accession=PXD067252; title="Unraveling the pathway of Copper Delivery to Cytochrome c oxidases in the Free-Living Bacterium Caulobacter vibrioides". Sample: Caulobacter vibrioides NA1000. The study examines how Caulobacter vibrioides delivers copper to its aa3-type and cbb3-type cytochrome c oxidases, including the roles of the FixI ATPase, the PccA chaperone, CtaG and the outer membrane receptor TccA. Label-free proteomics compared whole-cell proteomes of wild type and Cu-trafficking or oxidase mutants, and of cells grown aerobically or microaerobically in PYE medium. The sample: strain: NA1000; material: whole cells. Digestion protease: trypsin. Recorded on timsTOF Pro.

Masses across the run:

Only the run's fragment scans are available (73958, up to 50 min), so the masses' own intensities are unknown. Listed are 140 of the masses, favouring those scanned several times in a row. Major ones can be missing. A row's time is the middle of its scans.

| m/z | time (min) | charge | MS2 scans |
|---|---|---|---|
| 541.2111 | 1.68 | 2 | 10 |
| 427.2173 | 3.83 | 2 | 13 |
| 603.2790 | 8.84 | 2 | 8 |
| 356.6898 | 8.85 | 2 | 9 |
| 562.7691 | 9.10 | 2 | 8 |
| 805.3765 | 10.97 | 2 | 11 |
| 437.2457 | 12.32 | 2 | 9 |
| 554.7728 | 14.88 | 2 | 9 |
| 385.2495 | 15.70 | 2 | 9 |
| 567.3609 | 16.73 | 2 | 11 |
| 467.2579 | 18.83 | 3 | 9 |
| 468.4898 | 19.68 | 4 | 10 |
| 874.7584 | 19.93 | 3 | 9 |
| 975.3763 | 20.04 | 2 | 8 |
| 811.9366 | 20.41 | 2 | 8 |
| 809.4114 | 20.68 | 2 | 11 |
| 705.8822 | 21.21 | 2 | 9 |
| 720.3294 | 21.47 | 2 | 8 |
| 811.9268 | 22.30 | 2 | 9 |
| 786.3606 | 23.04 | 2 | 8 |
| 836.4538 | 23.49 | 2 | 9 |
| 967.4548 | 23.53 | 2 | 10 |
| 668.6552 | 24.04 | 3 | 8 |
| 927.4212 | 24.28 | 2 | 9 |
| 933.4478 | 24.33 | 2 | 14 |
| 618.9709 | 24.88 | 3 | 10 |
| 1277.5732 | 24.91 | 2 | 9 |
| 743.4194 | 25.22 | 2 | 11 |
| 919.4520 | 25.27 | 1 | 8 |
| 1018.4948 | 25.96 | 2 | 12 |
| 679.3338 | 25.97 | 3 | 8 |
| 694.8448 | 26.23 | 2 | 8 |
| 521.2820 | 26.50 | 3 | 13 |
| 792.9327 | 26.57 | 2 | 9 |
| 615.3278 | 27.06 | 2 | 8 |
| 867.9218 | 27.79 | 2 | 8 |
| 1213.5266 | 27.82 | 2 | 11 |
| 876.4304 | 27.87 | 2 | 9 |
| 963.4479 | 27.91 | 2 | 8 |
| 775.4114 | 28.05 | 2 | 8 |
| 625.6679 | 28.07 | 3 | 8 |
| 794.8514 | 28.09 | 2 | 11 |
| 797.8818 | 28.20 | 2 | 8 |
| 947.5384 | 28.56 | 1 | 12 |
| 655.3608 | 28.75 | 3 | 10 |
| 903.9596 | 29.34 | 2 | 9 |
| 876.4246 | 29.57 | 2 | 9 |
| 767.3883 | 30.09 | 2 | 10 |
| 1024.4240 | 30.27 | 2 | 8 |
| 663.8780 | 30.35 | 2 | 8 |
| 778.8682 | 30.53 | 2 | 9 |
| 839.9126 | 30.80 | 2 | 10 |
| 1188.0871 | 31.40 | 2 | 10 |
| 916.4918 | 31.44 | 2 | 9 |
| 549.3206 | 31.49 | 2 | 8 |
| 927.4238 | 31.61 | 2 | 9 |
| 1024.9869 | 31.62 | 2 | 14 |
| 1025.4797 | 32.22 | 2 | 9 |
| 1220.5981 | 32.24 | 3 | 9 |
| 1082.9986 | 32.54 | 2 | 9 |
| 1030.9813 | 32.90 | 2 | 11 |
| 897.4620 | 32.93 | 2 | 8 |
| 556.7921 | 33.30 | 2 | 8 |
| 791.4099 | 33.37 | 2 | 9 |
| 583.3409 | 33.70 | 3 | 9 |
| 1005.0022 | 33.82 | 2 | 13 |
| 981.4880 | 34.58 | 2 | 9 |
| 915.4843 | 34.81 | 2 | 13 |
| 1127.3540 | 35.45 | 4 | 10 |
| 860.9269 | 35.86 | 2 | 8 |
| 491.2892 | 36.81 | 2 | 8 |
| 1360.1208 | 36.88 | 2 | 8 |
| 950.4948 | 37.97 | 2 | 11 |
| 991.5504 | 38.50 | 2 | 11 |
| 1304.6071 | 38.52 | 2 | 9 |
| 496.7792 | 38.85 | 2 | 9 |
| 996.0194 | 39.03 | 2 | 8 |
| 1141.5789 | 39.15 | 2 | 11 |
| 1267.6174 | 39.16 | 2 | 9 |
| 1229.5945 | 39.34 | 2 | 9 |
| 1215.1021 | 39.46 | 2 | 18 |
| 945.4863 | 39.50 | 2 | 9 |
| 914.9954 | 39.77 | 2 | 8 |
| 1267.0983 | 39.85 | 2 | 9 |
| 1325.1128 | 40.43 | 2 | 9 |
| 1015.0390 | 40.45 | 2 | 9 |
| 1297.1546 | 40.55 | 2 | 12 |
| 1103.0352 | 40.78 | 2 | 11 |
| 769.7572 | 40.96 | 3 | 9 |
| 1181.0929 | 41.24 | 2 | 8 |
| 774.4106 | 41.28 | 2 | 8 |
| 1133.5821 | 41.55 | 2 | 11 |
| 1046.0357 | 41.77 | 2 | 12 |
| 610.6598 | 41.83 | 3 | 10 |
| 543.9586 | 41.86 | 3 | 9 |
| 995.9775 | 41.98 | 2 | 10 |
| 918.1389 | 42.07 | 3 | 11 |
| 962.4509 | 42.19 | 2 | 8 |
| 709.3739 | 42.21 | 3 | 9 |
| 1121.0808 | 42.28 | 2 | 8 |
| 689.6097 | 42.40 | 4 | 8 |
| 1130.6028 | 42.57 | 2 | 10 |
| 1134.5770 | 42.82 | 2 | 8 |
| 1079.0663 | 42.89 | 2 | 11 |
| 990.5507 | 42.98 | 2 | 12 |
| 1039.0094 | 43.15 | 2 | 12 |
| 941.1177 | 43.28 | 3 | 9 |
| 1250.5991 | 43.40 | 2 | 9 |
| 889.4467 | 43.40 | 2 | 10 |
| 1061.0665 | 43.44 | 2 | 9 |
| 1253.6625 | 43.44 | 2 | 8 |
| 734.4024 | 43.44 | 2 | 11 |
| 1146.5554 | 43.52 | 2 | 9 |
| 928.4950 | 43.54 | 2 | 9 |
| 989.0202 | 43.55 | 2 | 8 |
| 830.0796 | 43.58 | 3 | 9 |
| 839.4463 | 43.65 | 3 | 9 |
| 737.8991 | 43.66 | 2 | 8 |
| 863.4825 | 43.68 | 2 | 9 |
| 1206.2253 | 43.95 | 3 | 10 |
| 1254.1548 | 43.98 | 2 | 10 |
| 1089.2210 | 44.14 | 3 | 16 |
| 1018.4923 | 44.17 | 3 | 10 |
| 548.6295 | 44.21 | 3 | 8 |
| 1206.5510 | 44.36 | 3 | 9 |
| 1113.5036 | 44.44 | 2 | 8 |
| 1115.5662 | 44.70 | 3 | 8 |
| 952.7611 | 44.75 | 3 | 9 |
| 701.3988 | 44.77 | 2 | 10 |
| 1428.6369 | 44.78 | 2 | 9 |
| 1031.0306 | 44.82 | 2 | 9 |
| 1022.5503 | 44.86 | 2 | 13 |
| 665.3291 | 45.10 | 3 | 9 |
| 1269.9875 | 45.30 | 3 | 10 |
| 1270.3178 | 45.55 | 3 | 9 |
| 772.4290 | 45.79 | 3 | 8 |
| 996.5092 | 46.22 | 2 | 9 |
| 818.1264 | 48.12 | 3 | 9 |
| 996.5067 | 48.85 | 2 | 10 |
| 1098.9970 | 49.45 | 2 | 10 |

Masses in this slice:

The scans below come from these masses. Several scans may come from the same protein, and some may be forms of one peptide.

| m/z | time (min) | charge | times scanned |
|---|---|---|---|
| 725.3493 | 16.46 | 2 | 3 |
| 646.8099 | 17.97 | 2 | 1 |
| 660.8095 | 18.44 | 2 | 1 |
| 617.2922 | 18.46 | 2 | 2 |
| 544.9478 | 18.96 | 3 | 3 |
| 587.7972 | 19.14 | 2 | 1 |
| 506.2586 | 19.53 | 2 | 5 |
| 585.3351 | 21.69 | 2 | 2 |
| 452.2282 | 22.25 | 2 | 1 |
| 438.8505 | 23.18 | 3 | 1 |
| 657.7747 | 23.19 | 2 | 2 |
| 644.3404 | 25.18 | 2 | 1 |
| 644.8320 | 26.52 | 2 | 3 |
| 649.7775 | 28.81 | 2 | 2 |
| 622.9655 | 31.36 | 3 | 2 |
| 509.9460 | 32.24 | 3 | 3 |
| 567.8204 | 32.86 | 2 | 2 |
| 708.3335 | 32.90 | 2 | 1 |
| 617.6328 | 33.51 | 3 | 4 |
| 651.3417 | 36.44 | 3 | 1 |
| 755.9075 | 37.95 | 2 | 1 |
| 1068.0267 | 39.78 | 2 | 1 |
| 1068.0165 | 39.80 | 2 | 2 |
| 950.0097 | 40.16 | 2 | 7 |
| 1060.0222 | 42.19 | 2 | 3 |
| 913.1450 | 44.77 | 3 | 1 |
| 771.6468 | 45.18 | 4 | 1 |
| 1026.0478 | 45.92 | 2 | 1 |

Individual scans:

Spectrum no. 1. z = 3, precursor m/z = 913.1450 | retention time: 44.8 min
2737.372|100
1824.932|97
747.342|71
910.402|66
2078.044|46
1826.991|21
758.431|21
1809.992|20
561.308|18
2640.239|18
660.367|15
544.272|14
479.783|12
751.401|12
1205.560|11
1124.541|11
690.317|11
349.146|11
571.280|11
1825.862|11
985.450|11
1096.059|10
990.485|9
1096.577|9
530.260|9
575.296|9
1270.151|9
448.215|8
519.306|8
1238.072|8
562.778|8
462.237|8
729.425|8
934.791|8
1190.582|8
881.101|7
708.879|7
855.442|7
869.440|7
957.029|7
Proposed peptide: VVSNFIVQALKGEDITLYGDGNQTR
How sure: 0.90
Protein: dTDP-glucose 4,6-dehydratase (CCNA_01204, A0A0H3C7D3)
Assignments: 462.237 int SNFI; 530.260 b5-NH3; 562.778 y10++; 575.296 y5; 660.367 b6; 690.317 y6; 747.342 y7; 910.402 y8; 1096.059 y20++; 1124.541 y10; 1270.151 y23++; 1809.992 b17-H2O; 2078.044 y19

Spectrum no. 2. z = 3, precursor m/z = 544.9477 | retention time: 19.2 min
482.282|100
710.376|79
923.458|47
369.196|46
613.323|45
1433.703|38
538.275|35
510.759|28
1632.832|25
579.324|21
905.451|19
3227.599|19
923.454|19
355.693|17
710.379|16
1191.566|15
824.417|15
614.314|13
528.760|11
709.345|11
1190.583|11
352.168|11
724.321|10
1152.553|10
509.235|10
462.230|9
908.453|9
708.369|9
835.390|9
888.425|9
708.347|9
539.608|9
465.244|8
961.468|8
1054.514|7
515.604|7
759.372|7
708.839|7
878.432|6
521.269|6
Proposed peptide: AKELHETNPMLGHR
How sure: 0.99
Protein: Pyruvate, phosphate dikinase (CCNA_01538, A0A0H3C7L8)
Assignments: 352.168 y3-NH3; 355.693 y6++; 369.196 y3; 462.230 b8++; 482.282 y4; 509.235 int ELHE; 510.759 b9++; 521.269 y13+++; 579.324 b5; 613.323 y5; 708.347 y12-H2O++; 708.369 b6; 708.839 y12-NH3++; 709.345 y12-NH3++ iso1; 710.376 y6; 824.417 y7; 905.451 b8-H2O; 923.458 b8; 1054.514 y9; 1191.566 y10; 1433.703 y12; 1632.832 prec

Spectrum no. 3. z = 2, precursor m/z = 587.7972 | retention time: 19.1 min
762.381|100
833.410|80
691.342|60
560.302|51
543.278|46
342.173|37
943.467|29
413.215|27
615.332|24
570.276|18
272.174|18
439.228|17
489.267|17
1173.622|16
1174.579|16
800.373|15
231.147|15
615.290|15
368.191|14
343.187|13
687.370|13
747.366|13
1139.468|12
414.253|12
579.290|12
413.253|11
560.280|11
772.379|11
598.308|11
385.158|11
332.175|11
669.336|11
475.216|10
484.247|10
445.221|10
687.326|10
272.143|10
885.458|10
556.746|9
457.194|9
Proposed peptide: AAAQAAMANKVE
How sure: 0.99
Protein: Pyruvate, phosphate dikinase (CCNA_01538, A0A0H3C7L8)
Assignments: 342.173 b4; 413.215 b5; 445.221 int MANK; 484.247 b6; 489.267 y4; 543.278 y5-NH3; 560.302 y5; 579.290 prec-NH3++; 615.290 b7; 691.342 y6; 762.381 y7; 772.379 a9; 800.373 b9; 833.410 y8; 943.467 y9-H2O; 1174.579 prec

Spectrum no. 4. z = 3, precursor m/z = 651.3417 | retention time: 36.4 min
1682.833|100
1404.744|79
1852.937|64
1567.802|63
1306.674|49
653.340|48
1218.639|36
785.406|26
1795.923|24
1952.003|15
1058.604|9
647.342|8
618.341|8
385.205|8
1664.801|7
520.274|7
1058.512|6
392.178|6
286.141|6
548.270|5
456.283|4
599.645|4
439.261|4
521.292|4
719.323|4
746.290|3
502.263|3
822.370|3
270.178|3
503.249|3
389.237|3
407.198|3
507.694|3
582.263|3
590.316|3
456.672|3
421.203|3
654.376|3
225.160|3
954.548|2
Proposed peptide: VGLDYVSC(cam)SPYRVPIAR
How sure: 0.99
Protein: Pyruvate, phosphate dikinase (CCNA_01538, A0A0H3C7L8)
Assignments: 270.178 b3; 286.141 int GLD; 385.205 b4; 392.178 int LDY; 439.261 y4-NH3; 520.274 a5; 521.292 y9-NH3++; 548.270 b5; 647.342 b6; 653.340 y11++; 954.548 y8-NH3; 1058.604 y9; 1218.639 y10; 1404.744 y12; 1567.802 y13; 1664.801 y14-H2O; 1682.833 y14; 1795.923 y15; 1852.937 y16; 1952.003 prec

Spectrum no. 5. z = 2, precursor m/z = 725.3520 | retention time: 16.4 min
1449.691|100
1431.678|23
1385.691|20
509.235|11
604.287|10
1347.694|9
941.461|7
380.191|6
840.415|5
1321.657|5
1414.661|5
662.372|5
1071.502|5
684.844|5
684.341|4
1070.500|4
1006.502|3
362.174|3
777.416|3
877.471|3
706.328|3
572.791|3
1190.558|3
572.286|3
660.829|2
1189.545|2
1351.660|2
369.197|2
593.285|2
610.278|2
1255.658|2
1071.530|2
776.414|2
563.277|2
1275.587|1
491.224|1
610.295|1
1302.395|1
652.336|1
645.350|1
Proposed peptide: ELHETNPM(ox)LGHR
How sure: 0.99
Protein: Pyruvate, phosphate dikinase (CCNA_01538, A0A0H3C7L8)
Assignments: 369.197 y3; 380.191 b3; 491.224 b4-H2O; 509.235 b4; 572.286 y10-CH4SO++; 572.791 y10-CH4SO++ iso1; 604.287 y10++; 610.278 b5; 660.829 y11++; 662.372 y6-CH4SO; 706.328 b6-H2O; 776.414 y7-CH4SO; 840.415 y7; 941.461 y8; 1006.502 y9-CH4SO; 1070.500 y9; 1189.545 y10-H2O; 1190.558 y10-NH3; 1275.587 b11; 1449.691 prec

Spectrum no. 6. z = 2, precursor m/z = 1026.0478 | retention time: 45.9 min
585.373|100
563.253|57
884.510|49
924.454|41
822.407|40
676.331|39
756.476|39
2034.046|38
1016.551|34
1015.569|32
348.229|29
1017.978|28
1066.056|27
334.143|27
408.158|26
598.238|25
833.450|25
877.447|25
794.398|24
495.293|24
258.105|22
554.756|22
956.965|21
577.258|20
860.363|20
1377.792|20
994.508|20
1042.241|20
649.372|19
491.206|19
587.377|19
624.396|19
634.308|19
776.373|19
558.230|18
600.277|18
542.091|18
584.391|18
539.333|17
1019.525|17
Proposed peptide: ADFVELFTIMEGLPVTIR
How sure: 0.90
Protein: Pyruvate, phosphate dikinase (CCNA_01538, A0A0H3C7L8)
Assignments: 334.143 b3; 585.373 y5; 822.407 b7; 884.510 y8; 1015.569 y9

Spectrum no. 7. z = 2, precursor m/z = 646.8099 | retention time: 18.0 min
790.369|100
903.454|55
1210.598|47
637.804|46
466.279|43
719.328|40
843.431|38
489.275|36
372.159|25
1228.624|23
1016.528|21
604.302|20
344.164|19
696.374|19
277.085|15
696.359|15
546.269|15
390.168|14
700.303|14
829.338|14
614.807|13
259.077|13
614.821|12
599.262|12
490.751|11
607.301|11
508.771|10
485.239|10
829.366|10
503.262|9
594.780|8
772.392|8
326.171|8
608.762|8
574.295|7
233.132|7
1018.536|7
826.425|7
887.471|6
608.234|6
Proposed peptide: EM(ox)ILADDEKGR
How sure: 0.99
Protein: Pyruvate, phosphate dikinase (CCNA_01538, A0A0H3C7L8)
Assignments: 259.077 b2-H2O; 277.085 b2; 326.171 b3-CH4SO; 372.159 b3-H2O; 390.168 b3; 485.239 b4-H2O; 489.275 y4; 508.771 y9++; 574.295 b5; 604.302 y5; 614.807 prec-CH4SO++; 637.804 prec-H2O++; 719.328 y6; 790.369 y7; 903.454 y8; 1016.528 y9

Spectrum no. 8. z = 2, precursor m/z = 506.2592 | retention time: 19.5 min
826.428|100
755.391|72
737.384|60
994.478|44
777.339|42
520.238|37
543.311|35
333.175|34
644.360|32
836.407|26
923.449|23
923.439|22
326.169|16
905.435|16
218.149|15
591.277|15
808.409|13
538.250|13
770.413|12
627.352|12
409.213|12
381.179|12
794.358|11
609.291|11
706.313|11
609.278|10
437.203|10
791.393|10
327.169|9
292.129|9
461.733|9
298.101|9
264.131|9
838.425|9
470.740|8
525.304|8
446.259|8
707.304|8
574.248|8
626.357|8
Proposed peptide: ANAE(-h2o)TPLDAK
How sure: 0.85
Alternative assignments: ANAET(-h2o)PLDAK, 0.05
The site of the modification is ambiguous.
Protein: Pyruvate, phosphate dikinase (CCNA_01538, A0A0H3C7L8)
Assignments under the best match: 218.149 y2; 326.169 int PLD; 333.175 y3; 446.259 y4; 461.733 y9-H2O++; 470.740 y9++; 525.304 y5-H2O; 543.311 y5; 644.360 y6; 737.384 y7-H2O; 755.391 y7; 777.339 b8-NH3; 794.358 b8; 808.409 y8-H2O; 826.428 y8; 923.449 y9-NH3

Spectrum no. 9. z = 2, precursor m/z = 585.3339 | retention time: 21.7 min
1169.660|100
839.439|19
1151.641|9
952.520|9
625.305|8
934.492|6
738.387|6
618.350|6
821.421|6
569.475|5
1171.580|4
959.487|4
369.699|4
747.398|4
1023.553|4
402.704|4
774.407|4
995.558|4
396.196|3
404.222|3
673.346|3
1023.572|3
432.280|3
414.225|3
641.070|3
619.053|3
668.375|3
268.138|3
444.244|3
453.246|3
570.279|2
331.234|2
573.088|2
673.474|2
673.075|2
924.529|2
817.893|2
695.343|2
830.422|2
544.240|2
Proposed peptide: QRQPDITLAK
How sure: 0.99
Protein: dTDP-glucose 4,6-dehydratase (CCNA_01204, A0A0H3C7D3)
Assignments: 268.138 b2-NH3; 331.234 y3; 369.699 b6++; 396.196 b3-NH3; 432.280 y4; 625.305 b5; 738.387 b6; 821.421 b7-H2O; 839.439 b7; 924.529 a8; 952.520 b8; 995.558 a9; 1023.553 b9; 1169.660 prec

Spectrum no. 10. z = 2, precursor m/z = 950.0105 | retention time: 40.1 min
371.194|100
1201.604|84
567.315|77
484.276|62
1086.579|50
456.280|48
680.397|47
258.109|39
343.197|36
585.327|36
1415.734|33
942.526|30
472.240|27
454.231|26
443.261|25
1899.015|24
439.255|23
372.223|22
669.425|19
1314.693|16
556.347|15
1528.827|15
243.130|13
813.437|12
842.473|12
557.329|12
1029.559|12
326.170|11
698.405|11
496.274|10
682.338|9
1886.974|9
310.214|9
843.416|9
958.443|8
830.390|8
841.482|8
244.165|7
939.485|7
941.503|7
Proposed peptide: AGEIITIDGSTGDILAGAPK
How sure: 0.99
Protein: Pyruvate, phosphate dikinase (CCNA_01538, A0A0H3C7L8)
Assignments: 244.165 y2; 258.109 b3; 343.197 a4; 371.194 b4; 372.223 y4; 443.261 y5; 456.280 a5; 484.276 b5; 556.347 y6; 557.329 a6; 567.315 b6-H2O; 585.327 b6; 669.425 y7; 680.397 b7-H2O; 698.405 b7; 813.437 b8; 841.482 y9; 939.485 b10-H2O; 941.503 prec-NH3++; 942.526 y10; 1029.559 y11; 1086.579 y12; 1201.604 y13; 1314.693 y14; 1415.734 y15; 1528.827 y16; 1899.015 prec

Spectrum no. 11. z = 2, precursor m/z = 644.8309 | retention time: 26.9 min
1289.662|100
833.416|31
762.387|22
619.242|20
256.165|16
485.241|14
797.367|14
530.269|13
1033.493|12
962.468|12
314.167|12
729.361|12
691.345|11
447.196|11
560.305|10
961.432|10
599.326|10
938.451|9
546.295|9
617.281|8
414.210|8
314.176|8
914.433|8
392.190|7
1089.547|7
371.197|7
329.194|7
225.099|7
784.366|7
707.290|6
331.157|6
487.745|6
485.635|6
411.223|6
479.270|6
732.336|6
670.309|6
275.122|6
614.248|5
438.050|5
Against scan 3, the neutral mass is about 114.07 Da heavier. Shared peaks include that scan's y5, y6, y7 and y8. Moved by the same mass: that scan's b7 to 729.361 (b8 here), b9 to 914.433 (b10 here).
Proposed peptide: LAAAQ(deam)AAMANKVE
How sure: 0.99
Protein: Pyruvate, phosphate dikinase (CCNA_01538, A0A0H3C7L8)
Assignments: 256.165 b3; 560.305 y5; 691.345 y6; 729.361 b8; 762.387 y7; 833.416 y8; 914.433 b10; 962.468 y9; 1033.493 y10

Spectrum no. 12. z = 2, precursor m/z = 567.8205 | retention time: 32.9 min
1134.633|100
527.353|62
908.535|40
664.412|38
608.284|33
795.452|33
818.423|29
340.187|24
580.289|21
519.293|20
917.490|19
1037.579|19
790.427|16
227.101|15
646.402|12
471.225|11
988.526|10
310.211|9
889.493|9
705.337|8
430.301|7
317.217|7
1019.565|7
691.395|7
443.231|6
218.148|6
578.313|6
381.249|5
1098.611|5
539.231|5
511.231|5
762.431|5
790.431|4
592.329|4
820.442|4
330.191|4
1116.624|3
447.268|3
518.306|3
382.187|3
Proposed peptide: PEIMHPLVAK
How sure: 0.99
Protein: Pyruvate, phosphate dikinase (CCNA_01538, A0A0H3C7L8)
Assignments: 218.148 y2; 227.101 b2; 310.211 int PLV; 317.217 y3; 340.187 b3; 381.249 int PLVA; 382.187 int IMH; 430.301 y4; 443.231 a4; 447.268 int HPLV; 471.225 b4; 511.231 int EIMH; 519.293 y9++; 527.353 y5; 580.289 a5; 608.284 b5; 664.412 y6; 705.337 b6; 790.427 a7; 795.452 y7; 818.423 b7; 889.493 a8; 908.535 y8; 917.490 b8; 988.526 b9; 1019.565 y9-H2O; 1037.579 y9; 1134.633 prec

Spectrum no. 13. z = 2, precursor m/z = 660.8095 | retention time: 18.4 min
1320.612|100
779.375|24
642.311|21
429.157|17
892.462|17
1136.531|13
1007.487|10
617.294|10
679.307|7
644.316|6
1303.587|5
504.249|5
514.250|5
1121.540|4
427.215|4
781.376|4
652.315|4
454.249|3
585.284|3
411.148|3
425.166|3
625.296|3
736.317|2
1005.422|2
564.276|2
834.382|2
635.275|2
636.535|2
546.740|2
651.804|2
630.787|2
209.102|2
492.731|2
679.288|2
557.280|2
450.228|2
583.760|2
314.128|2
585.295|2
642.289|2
Proposed peptide: SPEDIHGMHAAR
How sure: 0.99
Protein: Pyruvate, phosphate dikinase (CCNA_01538, A0A0H3C7L8)
Assignments: 209.102 int HA; 411.148 b4-H2O; 429.157 b4; 454.249 y4; 504.249 y9++; 585.295 y5; 617.294 y11++; 625.296 y6-NH3; 642.311 y6; 651.804 prec-H2O++; 679.307 b6; 736.317 b7; 779.375 y7; 892.462 y8; 1007.487 y9; 1136.531 y10; 1320.612 prec

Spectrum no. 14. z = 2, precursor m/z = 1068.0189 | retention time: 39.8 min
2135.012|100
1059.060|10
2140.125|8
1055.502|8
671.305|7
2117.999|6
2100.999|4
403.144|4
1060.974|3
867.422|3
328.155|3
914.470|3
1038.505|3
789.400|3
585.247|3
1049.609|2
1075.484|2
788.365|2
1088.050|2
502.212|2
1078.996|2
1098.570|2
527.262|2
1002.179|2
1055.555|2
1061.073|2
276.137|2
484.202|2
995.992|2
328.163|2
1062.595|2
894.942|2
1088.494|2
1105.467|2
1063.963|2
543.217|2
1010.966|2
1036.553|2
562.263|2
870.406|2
Proposed peptide: TGDEVTGPINLGNPVEFTM(ox)K
How sure: 0.90
Protein: dTDP-glucose 4,6-dehydratase (CCNA_01204, A0A0H3C7D3)
Assignments: 276.137 y2-H2O; 403.144 b4; 484.202 b5-H2O; 502.212 b5; 585.247 b6-H2O; 671.305 y5; 867.422 y7; 870.406 b9; 2135.012 prec

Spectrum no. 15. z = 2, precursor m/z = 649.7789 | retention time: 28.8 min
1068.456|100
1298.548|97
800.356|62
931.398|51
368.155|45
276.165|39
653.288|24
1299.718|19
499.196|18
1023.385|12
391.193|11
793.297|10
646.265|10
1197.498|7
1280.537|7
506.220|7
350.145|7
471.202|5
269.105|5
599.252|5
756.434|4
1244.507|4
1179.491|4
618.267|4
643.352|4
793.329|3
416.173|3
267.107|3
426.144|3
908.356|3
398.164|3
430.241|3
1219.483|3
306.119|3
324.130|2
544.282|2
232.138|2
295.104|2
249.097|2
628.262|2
Proposed peptide: TEHMFFDDTR
How sure: 0.99
Protein: Pyruvate, phosphate dikinase (CCNA_01538, A0A0H3C7L8)
Assignments: 249.097 int EH-H2O; 267.107 int EH; 269.105 int HM; 276.165 y2; 350.145 b3-H2O; 368.155 b3; 391.193 y3; 416.173 int HMF; 471.202 a4; 499.196 b4; 506.220 y4; 599.252 y9++; 618.267 a5; 646.265 b5; 653.288 y5; 793.329 b6; 800.356 y6; 908.356 b7; 931.398 y7; 1023.385 b8; 1068.456 y8; 1179.491 y9-H2O; 1197.498 y9; 1298.548 prec
Probable co-eluting peptide: KTQWLVNPTGR (2+), giving 232.138 y2; 430.241 y4; 544.282 y5; 643.352 y6; 756.434 b6

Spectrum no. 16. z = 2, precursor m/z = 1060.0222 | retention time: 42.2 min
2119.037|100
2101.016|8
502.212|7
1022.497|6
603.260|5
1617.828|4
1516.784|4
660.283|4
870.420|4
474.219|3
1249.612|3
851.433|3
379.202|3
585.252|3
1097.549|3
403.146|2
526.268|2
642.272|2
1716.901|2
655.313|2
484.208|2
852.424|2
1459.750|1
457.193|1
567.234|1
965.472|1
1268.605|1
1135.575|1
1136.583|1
Compared with scan 14, the neutral mass is about 15.99 Da lighter. The peaks in common include scan 14's b4, b5 and b9. Shifted by that mass: scan 14's y5 to 655.313, y7 to 851.433.
Proposed peptide: TGDEVTGPINLGNPVEFTMK
How sure: 0.99
Protein: dTDP-glucose 4,6-dehydratase (CCNA_01204, A0A0H3C7D3)
Assignments: 379.202 y3; 403.146 b4; 474.219 a5; 484.208 b5-H2O; 502.212 b5; 526.268 y4; 585.252 b6-H2O; 603.260 b6; 642.272 b7-H2O; 655.313 y5; 660.283 b7; 851.433 y7; 870.420 b9; 965.472 y8; 1022.497 y9; 1097.549 b11; 1135.575 y10; 1136.583 y10 iso1; 1249.612 y11; 1268.605 b13; 1459.750 y13; 1516.784 y14; 1617.828 y15; 1716.901 y16; 2119.037 prec

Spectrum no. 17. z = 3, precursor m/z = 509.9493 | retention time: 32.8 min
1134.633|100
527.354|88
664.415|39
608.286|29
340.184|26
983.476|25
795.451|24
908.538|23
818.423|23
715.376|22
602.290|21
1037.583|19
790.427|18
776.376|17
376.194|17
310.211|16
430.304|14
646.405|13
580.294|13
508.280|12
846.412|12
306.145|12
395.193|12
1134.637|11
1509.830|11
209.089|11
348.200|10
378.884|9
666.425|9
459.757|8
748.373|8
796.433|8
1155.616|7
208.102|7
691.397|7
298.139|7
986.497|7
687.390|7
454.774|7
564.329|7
Compared with scan 12, this peptide measures about 393.20 Da heavier. The peaks in common include scan 12's y4, y5, y6, y7, y8 and y9.
Proposed peptide: QPPAPEIMHPLVAK
How sure: 0.99
Protein: Pyruvate, phosphate dikinase (CCNA_01538, A0A0H3C7L8)
Assignments: 209.089 b2-NH3; 298.139 int APE; 306.145 b3-NH3; 310.211 int PLV; 340.184 int PEI; 348.200 int HPL; 376.194 b4-H2O; 395.193 int PAPE; 430.304 y4; 454.774 y8++; 508.280 int PAPEI; 527.354 y5; 602.290 b6-H2O; 608.286 int PEIMH; 664.415 y6; 715.376 b7-H2O; 795.451 y7; 846.412 b8-H2O; 908.538 y8; 983.476 b9-H2O; 1037.583 y9; 1134.633 y10

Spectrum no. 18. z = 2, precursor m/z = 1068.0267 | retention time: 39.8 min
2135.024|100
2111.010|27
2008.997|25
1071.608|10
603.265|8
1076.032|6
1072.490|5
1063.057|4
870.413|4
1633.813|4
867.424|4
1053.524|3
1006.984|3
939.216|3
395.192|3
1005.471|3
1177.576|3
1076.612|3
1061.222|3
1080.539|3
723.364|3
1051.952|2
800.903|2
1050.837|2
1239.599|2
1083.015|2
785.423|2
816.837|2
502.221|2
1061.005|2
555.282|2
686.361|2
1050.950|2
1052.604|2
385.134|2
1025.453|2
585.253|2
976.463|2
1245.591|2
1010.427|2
The same precursor as scan 14 and at about the same time. Recurring here: that scan's b5, b9 and y7.
Proposed peptide: TGDEVTGPINLGNPVEFTM(ox)K
How sure: 0.90
Protein: dTDP-glucose 4,6-dehydratase (CCNA_01204, A0A0H3C7D3)
Assignments: 385.134 b4-H2O; 395.192 y3; 502.221 b5; 585.253 b6-H2O; 603.265 b6; 867.424 y7; 870.413 b9; 1080.539 b11-NH3; 1633.813 y15; 2135.024 prec

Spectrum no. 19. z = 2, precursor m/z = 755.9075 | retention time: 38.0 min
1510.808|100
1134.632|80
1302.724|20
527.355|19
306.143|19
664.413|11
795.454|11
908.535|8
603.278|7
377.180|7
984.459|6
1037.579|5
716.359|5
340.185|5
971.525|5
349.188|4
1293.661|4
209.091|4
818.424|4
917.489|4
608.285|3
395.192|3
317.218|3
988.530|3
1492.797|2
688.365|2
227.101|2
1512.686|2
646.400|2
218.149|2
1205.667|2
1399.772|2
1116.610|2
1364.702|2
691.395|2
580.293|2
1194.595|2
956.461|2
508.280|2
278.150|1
Against scan 17, the neutral mass is about 17.03 Da lighter. The peaks in common include scan 17's y5, y6, y7, y8, y9 and y10.
Proposed peptide: (pyro)-QPPAPEIMHPLVAK
How sure: 0.99
Protein: Pyruvate, phosphate dikinase (CCNA_01538, A0A0H3C7L8)
Assignments: 209.091 b2; 218.149 y2; 227.101 int PE; 278.150 a3; 306.143 b3; 317.218 y3; 340.185 int PEI; 349.188 a4; 377.180 b4; 395.192 int PAPE; 527.355 y5; 603.278 b6; 608.285 int PEIMH; 664.413 y6; 688.365 a7; 716.359 b7; 795.454 y7; 908.535 y8; 956.461 a9; 984.459 b9; 1037.579 y9; 1116.610 y10-H2O; 1134.632 y10; 1194.595 b11; 1205.667 y11; 1293.661 b12; 1302.724 y12; 1364.702 b13; 1399.772 y13; 1510.808 prec

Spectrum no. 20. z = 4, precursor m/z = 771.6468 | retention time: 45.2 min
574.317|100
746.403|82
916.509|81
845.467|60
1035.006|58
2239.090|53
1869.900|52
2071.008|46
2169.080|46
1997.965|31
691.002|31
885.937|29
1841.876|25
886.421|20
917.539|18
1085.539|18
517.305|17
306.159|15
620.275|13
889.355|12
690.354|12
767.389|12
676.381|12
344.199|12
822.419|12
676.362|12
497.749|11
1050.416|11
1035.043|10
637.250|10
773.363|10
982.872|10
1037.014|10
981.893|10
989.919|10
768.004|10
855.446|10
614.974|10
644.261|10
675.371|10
Proposed peptide: LDPPLHEFLPHTEEDVQAVAVATGLDAAK
How sure: 0.90
Protein: Pyruvate, phosphate dikinase (CCNA_01538, A0A0H3C7L8)
Assignments: 517.305 y5; 574.317 y6; 675.371 y7; 690.354 b12-H2O++; 746.403 y8; 767.389 prec-NH3++++; 845.467 y9; 885.937 b15++; 916.509 y10; 1035.006 b18++; 1869.900 b16; 1997.965 b17; 2239.090 b20

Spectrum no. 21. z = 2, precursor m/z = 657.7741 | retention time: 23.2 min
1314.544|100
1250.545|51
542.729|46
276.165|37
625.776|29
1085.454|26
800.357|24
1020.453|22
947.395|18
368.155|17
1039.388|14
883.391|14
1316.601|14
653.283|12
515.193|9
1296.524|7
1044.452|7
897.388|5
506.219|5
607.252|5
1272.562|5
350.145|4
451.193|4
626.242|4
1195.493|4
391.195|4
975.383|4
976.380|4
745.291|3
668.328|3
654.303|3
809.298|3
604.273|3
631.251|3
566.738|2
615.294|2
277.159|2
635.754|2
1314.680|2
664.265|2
Relative to scan 15, the neutral mass is about 15.99 Da heavier. Recurring here: scan 15's b3, y2, y3, y4, y5 and y6. Moved by the same mass, divided by the ion's charge: scan 15's b4 to 515.193, b8 to 1039.388, y7 to 947.395, y9++ to 607.252.
Proposed peptide: TEHM(ox)FFDDTR
How sure: 0.99
Protein: Pyruvate, phosphate dikinase (CCNA_01538, A0A0H3C7L8)
Assignments: 276.165 y2; 350.145 b3-H2O; 368.155 b3; 391.195 y3; 451.193 b4-CH4SO; 506.219 y4; 515.193 b4; 542.729 y8++; 607.252 y9++; 625.776 prec-CH4SO++; 653.283 y5; 800.357 y6; 883.391 y7-CH4SO; 947.395 y7; 975.383 b8-CH4SO; 976.380 b8-CH4SO iso1; 1020.453 y8-CH4SO; 1039.388 b8; 1195.493 y9-H2O; 1314.544 prec

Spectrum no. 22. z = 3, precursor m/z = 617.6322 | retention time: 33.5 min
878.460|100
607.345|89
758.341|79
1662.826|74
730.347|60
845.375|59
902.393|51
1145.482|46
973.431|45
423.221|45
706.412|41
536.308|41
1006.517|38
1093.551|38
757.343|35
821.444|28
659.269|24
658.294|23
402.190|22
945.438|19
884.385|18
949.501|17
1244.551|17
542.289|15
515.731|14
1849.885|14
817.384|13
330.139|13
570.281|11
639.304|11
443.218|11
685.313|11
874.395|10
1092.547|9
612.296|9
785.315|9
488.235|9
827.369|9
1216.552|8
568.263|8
Proposed peptide: GMGRPC(cam)VSGAGDVAIFEK
How sure: 0.99
Protein: Pyruvate, phosphate dikinase (CCNA_01538, A0A0H3C7L8)
Assignments: 330.139 b6++; 402.190 b4; 423.221 y3; 515.731 b11++; 536.308 y4; 607.345 y5; 658.294 b14++; 659.269 b6; 706.412 y6; 730.347 a7; 758.341 b7; 817.384 a8; 821.444 y7; 827.369 b8-H2O; 845.375 b8; 874.395 a9; 878.460 y8; 884.385 b9-H2O; 902.393 b9; 945.438 a10; 949.501 y9; 973.431 b10; 1006.517 y10; 1093.551 y11; 1145.482 b12; 1216.552 a13; 1244.551 b13; 1662.826 y16

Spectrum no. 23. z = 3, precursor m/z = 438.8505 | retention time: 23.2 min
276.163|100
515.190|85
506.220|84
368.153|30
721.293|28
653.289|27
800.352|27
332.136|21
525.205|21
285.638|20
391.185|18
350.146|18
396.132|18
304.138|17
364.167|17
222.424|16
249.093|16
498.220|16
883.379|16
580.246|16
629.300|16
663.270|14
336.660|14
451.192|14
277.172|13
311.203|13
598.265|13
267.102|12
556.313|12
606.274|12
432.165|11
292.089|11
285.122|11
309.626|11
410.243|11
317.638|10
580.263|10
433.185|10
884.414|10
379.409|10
The same neutral mass as scan 21, at another charge and at about the same time. Shared peaks include scan 21's b3, b4, y2, y4, y5 and y6.
Proposed peptide: TEHM(ox)FFDDTR
How sure: 0.99
Protein: Pyruvate, phosphate dikinase (CCNA_01538, A0A0H3C7L8)
Assignments: 249.093 b4-H2O++; 276.163 y2; 350.146 b3-H2O; 368.153 b3; 432.165 int HM(ox)F; 433.185 prec-NH3+++; 451.192 b4-CH4SO; 506.220 y4; 515.190 b4; 653.289 y5; 800.352 y6

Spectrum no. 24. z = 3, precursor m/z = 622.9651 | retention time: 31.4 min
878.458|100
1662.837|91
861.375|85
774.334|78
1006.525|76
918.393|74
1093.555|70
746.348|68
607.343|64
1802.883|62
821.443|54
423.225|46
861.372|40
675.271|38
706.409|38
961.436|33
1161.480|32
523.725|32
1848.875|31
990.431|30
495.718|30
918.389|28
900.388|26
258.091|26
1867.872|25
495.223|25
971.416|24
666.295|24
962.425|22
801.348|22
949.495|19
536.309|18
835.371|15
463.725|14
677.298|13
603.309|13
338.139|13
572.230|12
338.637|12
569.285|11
Against scan 22, the neutral mass is about 16.00 Da heavier. Shared peaks include scan 22's y5, y6, y7, y8, y9, y10, y11 and y16. Moved by the same mass, divided by the ion's charge: that scan's b6 to 675.271, b6++ to 338.139, b7 to 774.334, b8 to 861.372, b9 to 918.393.
Proposed peptide: GM(ox)GRPC(cam)VSGAGDVAIFEK
How sure: 0.99
Protein: Pyruvate, phosphate dikinase (CCNA_01538, A0A0H3C7L8)
Assignments: 258.091 int PC(cam); 338.139 b6++; 423.225 y3; 495.223 b10++; 523.725 b11++; 536.309 y4; 572.230 b12-H2O++; 607.343 y5; 666.295 b14++; 675.271 b6; 706.409 y6; 746.348 a7; 774.334 b7; 821.443 y7; 861.372 b8; 878.458 y8; 900.388 b9-H2O; 918.393 b9; 949.495 y9; 971.416 b10-H2O; 1006.525 y10; 1093.555 y11; 1161.480 b12; 1662.837 y16

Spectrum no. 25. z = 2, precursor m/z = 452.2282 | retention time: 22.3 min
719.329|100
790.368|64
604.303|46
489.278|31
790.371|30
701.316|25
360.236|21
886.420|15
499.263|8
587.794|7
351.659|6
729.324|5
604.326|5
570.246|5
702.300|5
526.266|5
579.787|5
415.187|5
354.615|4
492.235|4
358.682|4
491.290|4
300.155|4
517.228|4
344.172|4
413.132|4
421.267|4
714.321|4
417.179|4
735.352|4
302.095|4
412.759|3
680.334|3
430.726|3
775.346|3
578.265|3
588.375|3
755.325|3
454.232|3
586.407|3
Against scan 7, the neutral mass is about 389.16 Da lighter. Recurring here: that scan's y4, y5, y6 and y7.
Proposed peptide: LADDEKGR
How sure: 0.99
Protein: Pyruvate, phosphate dikinase (CCNA_01538, A0A0H3C7L8)
Assignments: 300.155 b3; 302.095 int ADD; 351.659 y6-NH3++; 360.236 y3; 415.187 b4; 489.278 y4; 604.303 y5; 701.316 y6-H2O; 702.300 y6-NH3; 719.329 y6; 790.368 y7

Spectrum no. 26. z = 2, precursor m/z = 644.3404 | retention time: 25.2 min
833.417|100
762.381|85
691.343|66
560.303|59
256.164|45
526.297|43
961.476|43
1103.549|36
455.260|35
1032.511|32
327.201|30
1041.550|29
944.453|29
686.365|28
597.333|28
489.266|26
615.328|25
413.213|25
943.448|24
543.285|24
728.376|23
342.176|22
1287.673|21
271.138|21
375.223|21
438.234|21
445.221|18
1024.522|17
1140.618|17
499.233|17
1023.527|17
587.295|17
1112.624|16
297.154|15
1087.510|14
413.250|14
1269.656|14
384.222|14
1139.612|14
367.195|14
Compared with scan 11, the neutral mass is about 0.98 Da lighter. The peaks in common include scan 11's b3, y5, y6, y7 and y8. Moved by the same mass: scan 11's b8 to 728.376, y9 to 961.476, y10 to 1032.511.
Proposed peptide: LAAAQAAMANKVE
How sure: 0.99
Protein: Pyruvate, phosphate dikinase (CCNA_01538, A0A0H3C7L8)
Assignments: 256.164 b3; 271.138 int AAQ; 327.201 b4; 342.176 int AAAQ; 375.223 y3; 413.250 int ANKV; 438.234 b5-NH3; 445.221 int MANK; 455.260 b5; 489.266 y4; 526.297 b6; 560.303 y5; 597.333 b7; 691.343 y6; 728.376 b8; 762.381 y7; 833.417 y8; 944.453 y9-NH3; 961.476 y9; 1024.522 b11-NH3; 1032.511 y10; 1041.550 b11; 1103.549 y11; 1112.624 a12; 1140.618 b12; 1287.673 prec

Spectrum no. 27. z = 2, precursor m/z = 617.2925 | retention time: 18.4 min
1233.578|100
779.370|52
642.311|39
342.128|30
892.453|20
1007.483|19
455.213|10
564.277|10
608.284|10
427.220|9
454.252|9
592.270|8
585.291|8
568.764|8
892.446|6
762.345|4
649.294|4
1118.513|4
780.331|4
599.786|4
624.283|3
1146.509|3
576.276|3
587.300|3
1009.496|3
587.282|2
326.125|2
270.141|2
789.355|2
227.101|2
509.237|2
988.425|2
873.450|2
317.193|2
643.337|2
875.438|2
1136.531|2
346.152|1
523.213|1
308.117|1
Relative to scan 13, this peptide measures about 87.03 Da lighter. The peaks in common include scan 13's y4, y5, y6, y7, y8, y9 and y10. Shifted by that mass: that scan's b4 to 342.128 (b3 here), b6 to 592.270 (b5 here), b7 to 649.294 (b6 here).
Proposed peptide: PEDIHGMHAAR
How sure: 0.99
Protein: Pyruvate, phosphate dikinase (CCNA_01538, A0A0H3C7L8)
Assignments: 227.101 b2; 317.193 y3; 326.125 int HGM; 342.128 b3; 427.220 a4; 454.252 y4; 455.213 b4; 564.277 a5; 568.764 y10++; 585.291 y5; 592.270 b5; 608.284 prec-H2O++; 642.311 y6; 649.294 b6; 762.345 y7-NH3; 779.370 y7; 780.331 b7; 875.438 y8-NH3; 892.453 y8; 988.425 b9; 1007.483 y9; 1118.513 y10-H2O; 1136.531 y10; 1233.578 prec

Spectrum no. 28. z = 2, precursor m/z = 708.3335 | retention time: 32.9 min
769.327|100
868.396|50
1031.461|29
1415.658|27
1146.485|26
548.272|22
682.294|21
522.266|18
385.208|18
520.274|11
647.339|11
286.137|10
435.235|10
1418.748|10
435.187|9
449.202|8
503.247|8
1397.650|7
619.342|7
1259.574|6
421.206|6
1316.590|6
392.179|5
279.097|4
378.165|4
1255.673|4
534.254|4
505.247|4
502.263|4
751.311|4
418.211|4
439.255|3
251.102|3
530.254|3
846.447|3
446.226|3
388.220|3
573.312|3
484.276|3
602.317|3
Relative to scan 4, this peptide measures about 536.35 Da lighter. Recurring here: scan 4's b4, b5 and b6. Shifted by that mass: that scan's y9 to 522.266 (y4 here), y10 to 682.294 (y5 here), y12 to 868.396 (y7 here), y13 to 1031.461 (y8 here), y14 to 1146.485 (y9 here).
Proposed peptide: VGLDYVSC(cam)SPYR
How sure: 0.99
Protein: Pyruvate, phosphate dikinase (CCNA_01538, A0A0H3C7L8)
Assignments: 251.102 int DY-CO; 279.097 int DY; 286.137 int GLD; 378.165 int DYV; 385.208 b4; 392.179 int LDY; 418.211 y3-NH3; 435.235 y3; 449.202 int GLDY; 520.274 a5; 522.266 y4; 530.254 b5-H2O; 548.272 b5; 619.342 a6; 647.339 b6; 682.294 y5; 751.311 y6-H2O; 769.327 y6; 868.396 y7; 1031.461 y8; 1146.485 y9; 1259.574 y10; 1316.590 y11; 1415.658 prec

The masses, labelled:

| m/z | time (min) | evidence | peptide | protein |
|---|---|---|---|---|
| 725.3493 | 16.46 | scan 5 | ELHETNPM(ox)LGHR | Pyruvate, phosphate dikinase (A0A0H3C7L8) |
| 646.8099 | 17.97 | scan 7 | EM(ox)ILADDEKGR | Pyruvate, phosphate dikinase (A0A0H3C7L8) |
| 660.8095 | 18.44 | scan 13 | SPEDIHGMHAAR | Pyruvate, phosphate dikinase (A0A0H3C7L8) |
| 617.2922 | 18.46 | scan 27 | PEDIHGMHAAR | Pyruvate, phosphate dikinase (A0A0H3C7L8) |
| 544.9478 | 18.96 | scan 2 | AKELHETNPMLGHR | Pyruvate, phosphate dikinase (A0A0H3C7L8) |
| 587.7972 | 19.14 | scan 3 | AAAQAAMANKVE | Pyruvate, phosphate dikinase (A0A0H3C7L8) |
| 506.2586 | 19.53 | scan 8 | ANAE(-h2o)TPLDAK (site uncertain) | Pyruvate, phosphate dikinase (A0A0H3C7L8) |
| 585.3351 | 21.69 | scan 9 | QRQPDITLAK | dTDP-glucose 4,6-dehydratase (A0A0H3C7D3) |
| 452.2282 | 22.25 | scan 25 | LADDEKGR | Pyruvate, phosphate dikinase (A0A0H3C7L8) |
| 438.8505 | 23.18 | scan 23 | TEHM(ox)FFDDTR | Pyruvate, phosphate dikinase (A0A0H3C7L8) |
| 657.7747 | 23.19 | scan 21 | TEHM(ox)FFDDTR | Pyruvate, phosphate dikinase (A0A0H3C7L8) |
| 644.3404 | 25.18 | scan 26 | LAAAQAAMANKVE | Pyruvate, phosphate dikinase (A0A0H3C7L8) |
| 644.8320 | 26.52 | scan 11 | LAAAQ(deam)AAMANKVE | Pyruvate, phosphate dikinase (A0A0H3C7L8) |
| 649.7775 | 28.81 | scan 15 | TEHMFFDDTR | Pyruvate, phosphate dikinase (A0A0H3C7L8) |
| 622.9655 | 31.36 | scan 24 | GM(ox)GRPC(cam)VSGAGDVAIFEK | Pyruvate, phosphate dikinase (A0A0H3C7L8) |
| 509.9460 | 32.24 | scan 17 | QPPAPEIMHPLVAK | Pyruvate, phosphate dikinase (A0A0H3C7L8) |
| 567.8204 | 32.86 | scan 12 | PEIMHPLVAK | Pyruvate, phosphate dikinase (A0A0H3C7L8) |
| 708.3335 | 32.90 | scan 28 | VGLDYVSC(cam)SPYR | Pyruvate, phosphate dikinase (A0A0H3C7L8) |
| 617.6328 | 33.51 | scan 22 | GMGRPC(cam)VSGAGDVAIFEK | Pyruvate, phosphate dikinase (A0A0H3C7L8) |
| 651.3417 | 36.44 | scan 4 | VGLDYVSC(cam)SPYRVPIAR | Pyruvate, phosphate dikinase (A0A0H3C7L8) |
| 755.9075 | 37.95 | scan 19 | (pyro)-QPPAPEIMHPLVAK | Pyruvate, phosphate dikinase (A0A0H3C7L8) |
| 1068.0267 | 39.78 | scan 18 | TGDEVTGPINLGNPVEFTM(ox)K | dTDP-glucose 4,6-dehydratase (A0A0H3C7D3) |
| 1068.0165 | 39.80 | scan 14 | TGDEVTGPINLGNPVEFTM(ox)K | dTDP-glucose 4,6-dehydratase (A0A0H3C7D3) |
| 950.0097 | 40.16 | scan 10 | AGEIITIDGSTGDILAGAPK | Pyruvate, phosphate dikinase (A0A0H3C7L8) |
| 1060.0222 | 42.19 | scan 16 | TGDEVTGPINLGNPVEFTMK | dTDP-glucose 4,6-dehydratase (A0A0H3C7D3) |
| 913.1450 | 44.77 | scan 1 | VVSNFIVQALKGEDITLYGDGNQTR | dTDP-glucose 4,6-dehydratase (A0A0H3C7D3) |
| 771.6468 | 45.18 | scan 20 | LDPPLHEFLPHTEEDVQAVAVATGLDAAK | Pyruvate, phosphate dikinase (A0A0H3C7L8) |
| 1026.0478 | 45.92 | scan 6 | ADFVELFTIMEGLPVTIR | Pyruvate, phosphate dikinase (A0A0H3C7L8) |

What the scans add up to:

- Scans 1, 9, 14, 16 and 18: 3 peptides of dTDP-glucose 4,6-dehydratase (CCNA_01204, A0A0H3C7D3). These scans cover residues 188-212, 230-249 and 277-286 of its 315 residues.
- Scans 2, 3, 4, 5, 6, 7, 8, 10, 11, 12, 13, 15, 17, 19, 20, 21, 22, 23, 24, 25, 26, 27 and 28: 18 peptides of Pyruvate, phosphate dikinase (CCNA_01538, A0A0H3C7L8). These scans cover residues 452-463, 482-499, 512-531, 558-567, 582-591, 597-607, 620-637, 639-667, 672-685, 717-730 and 867-896 of its 896 residues.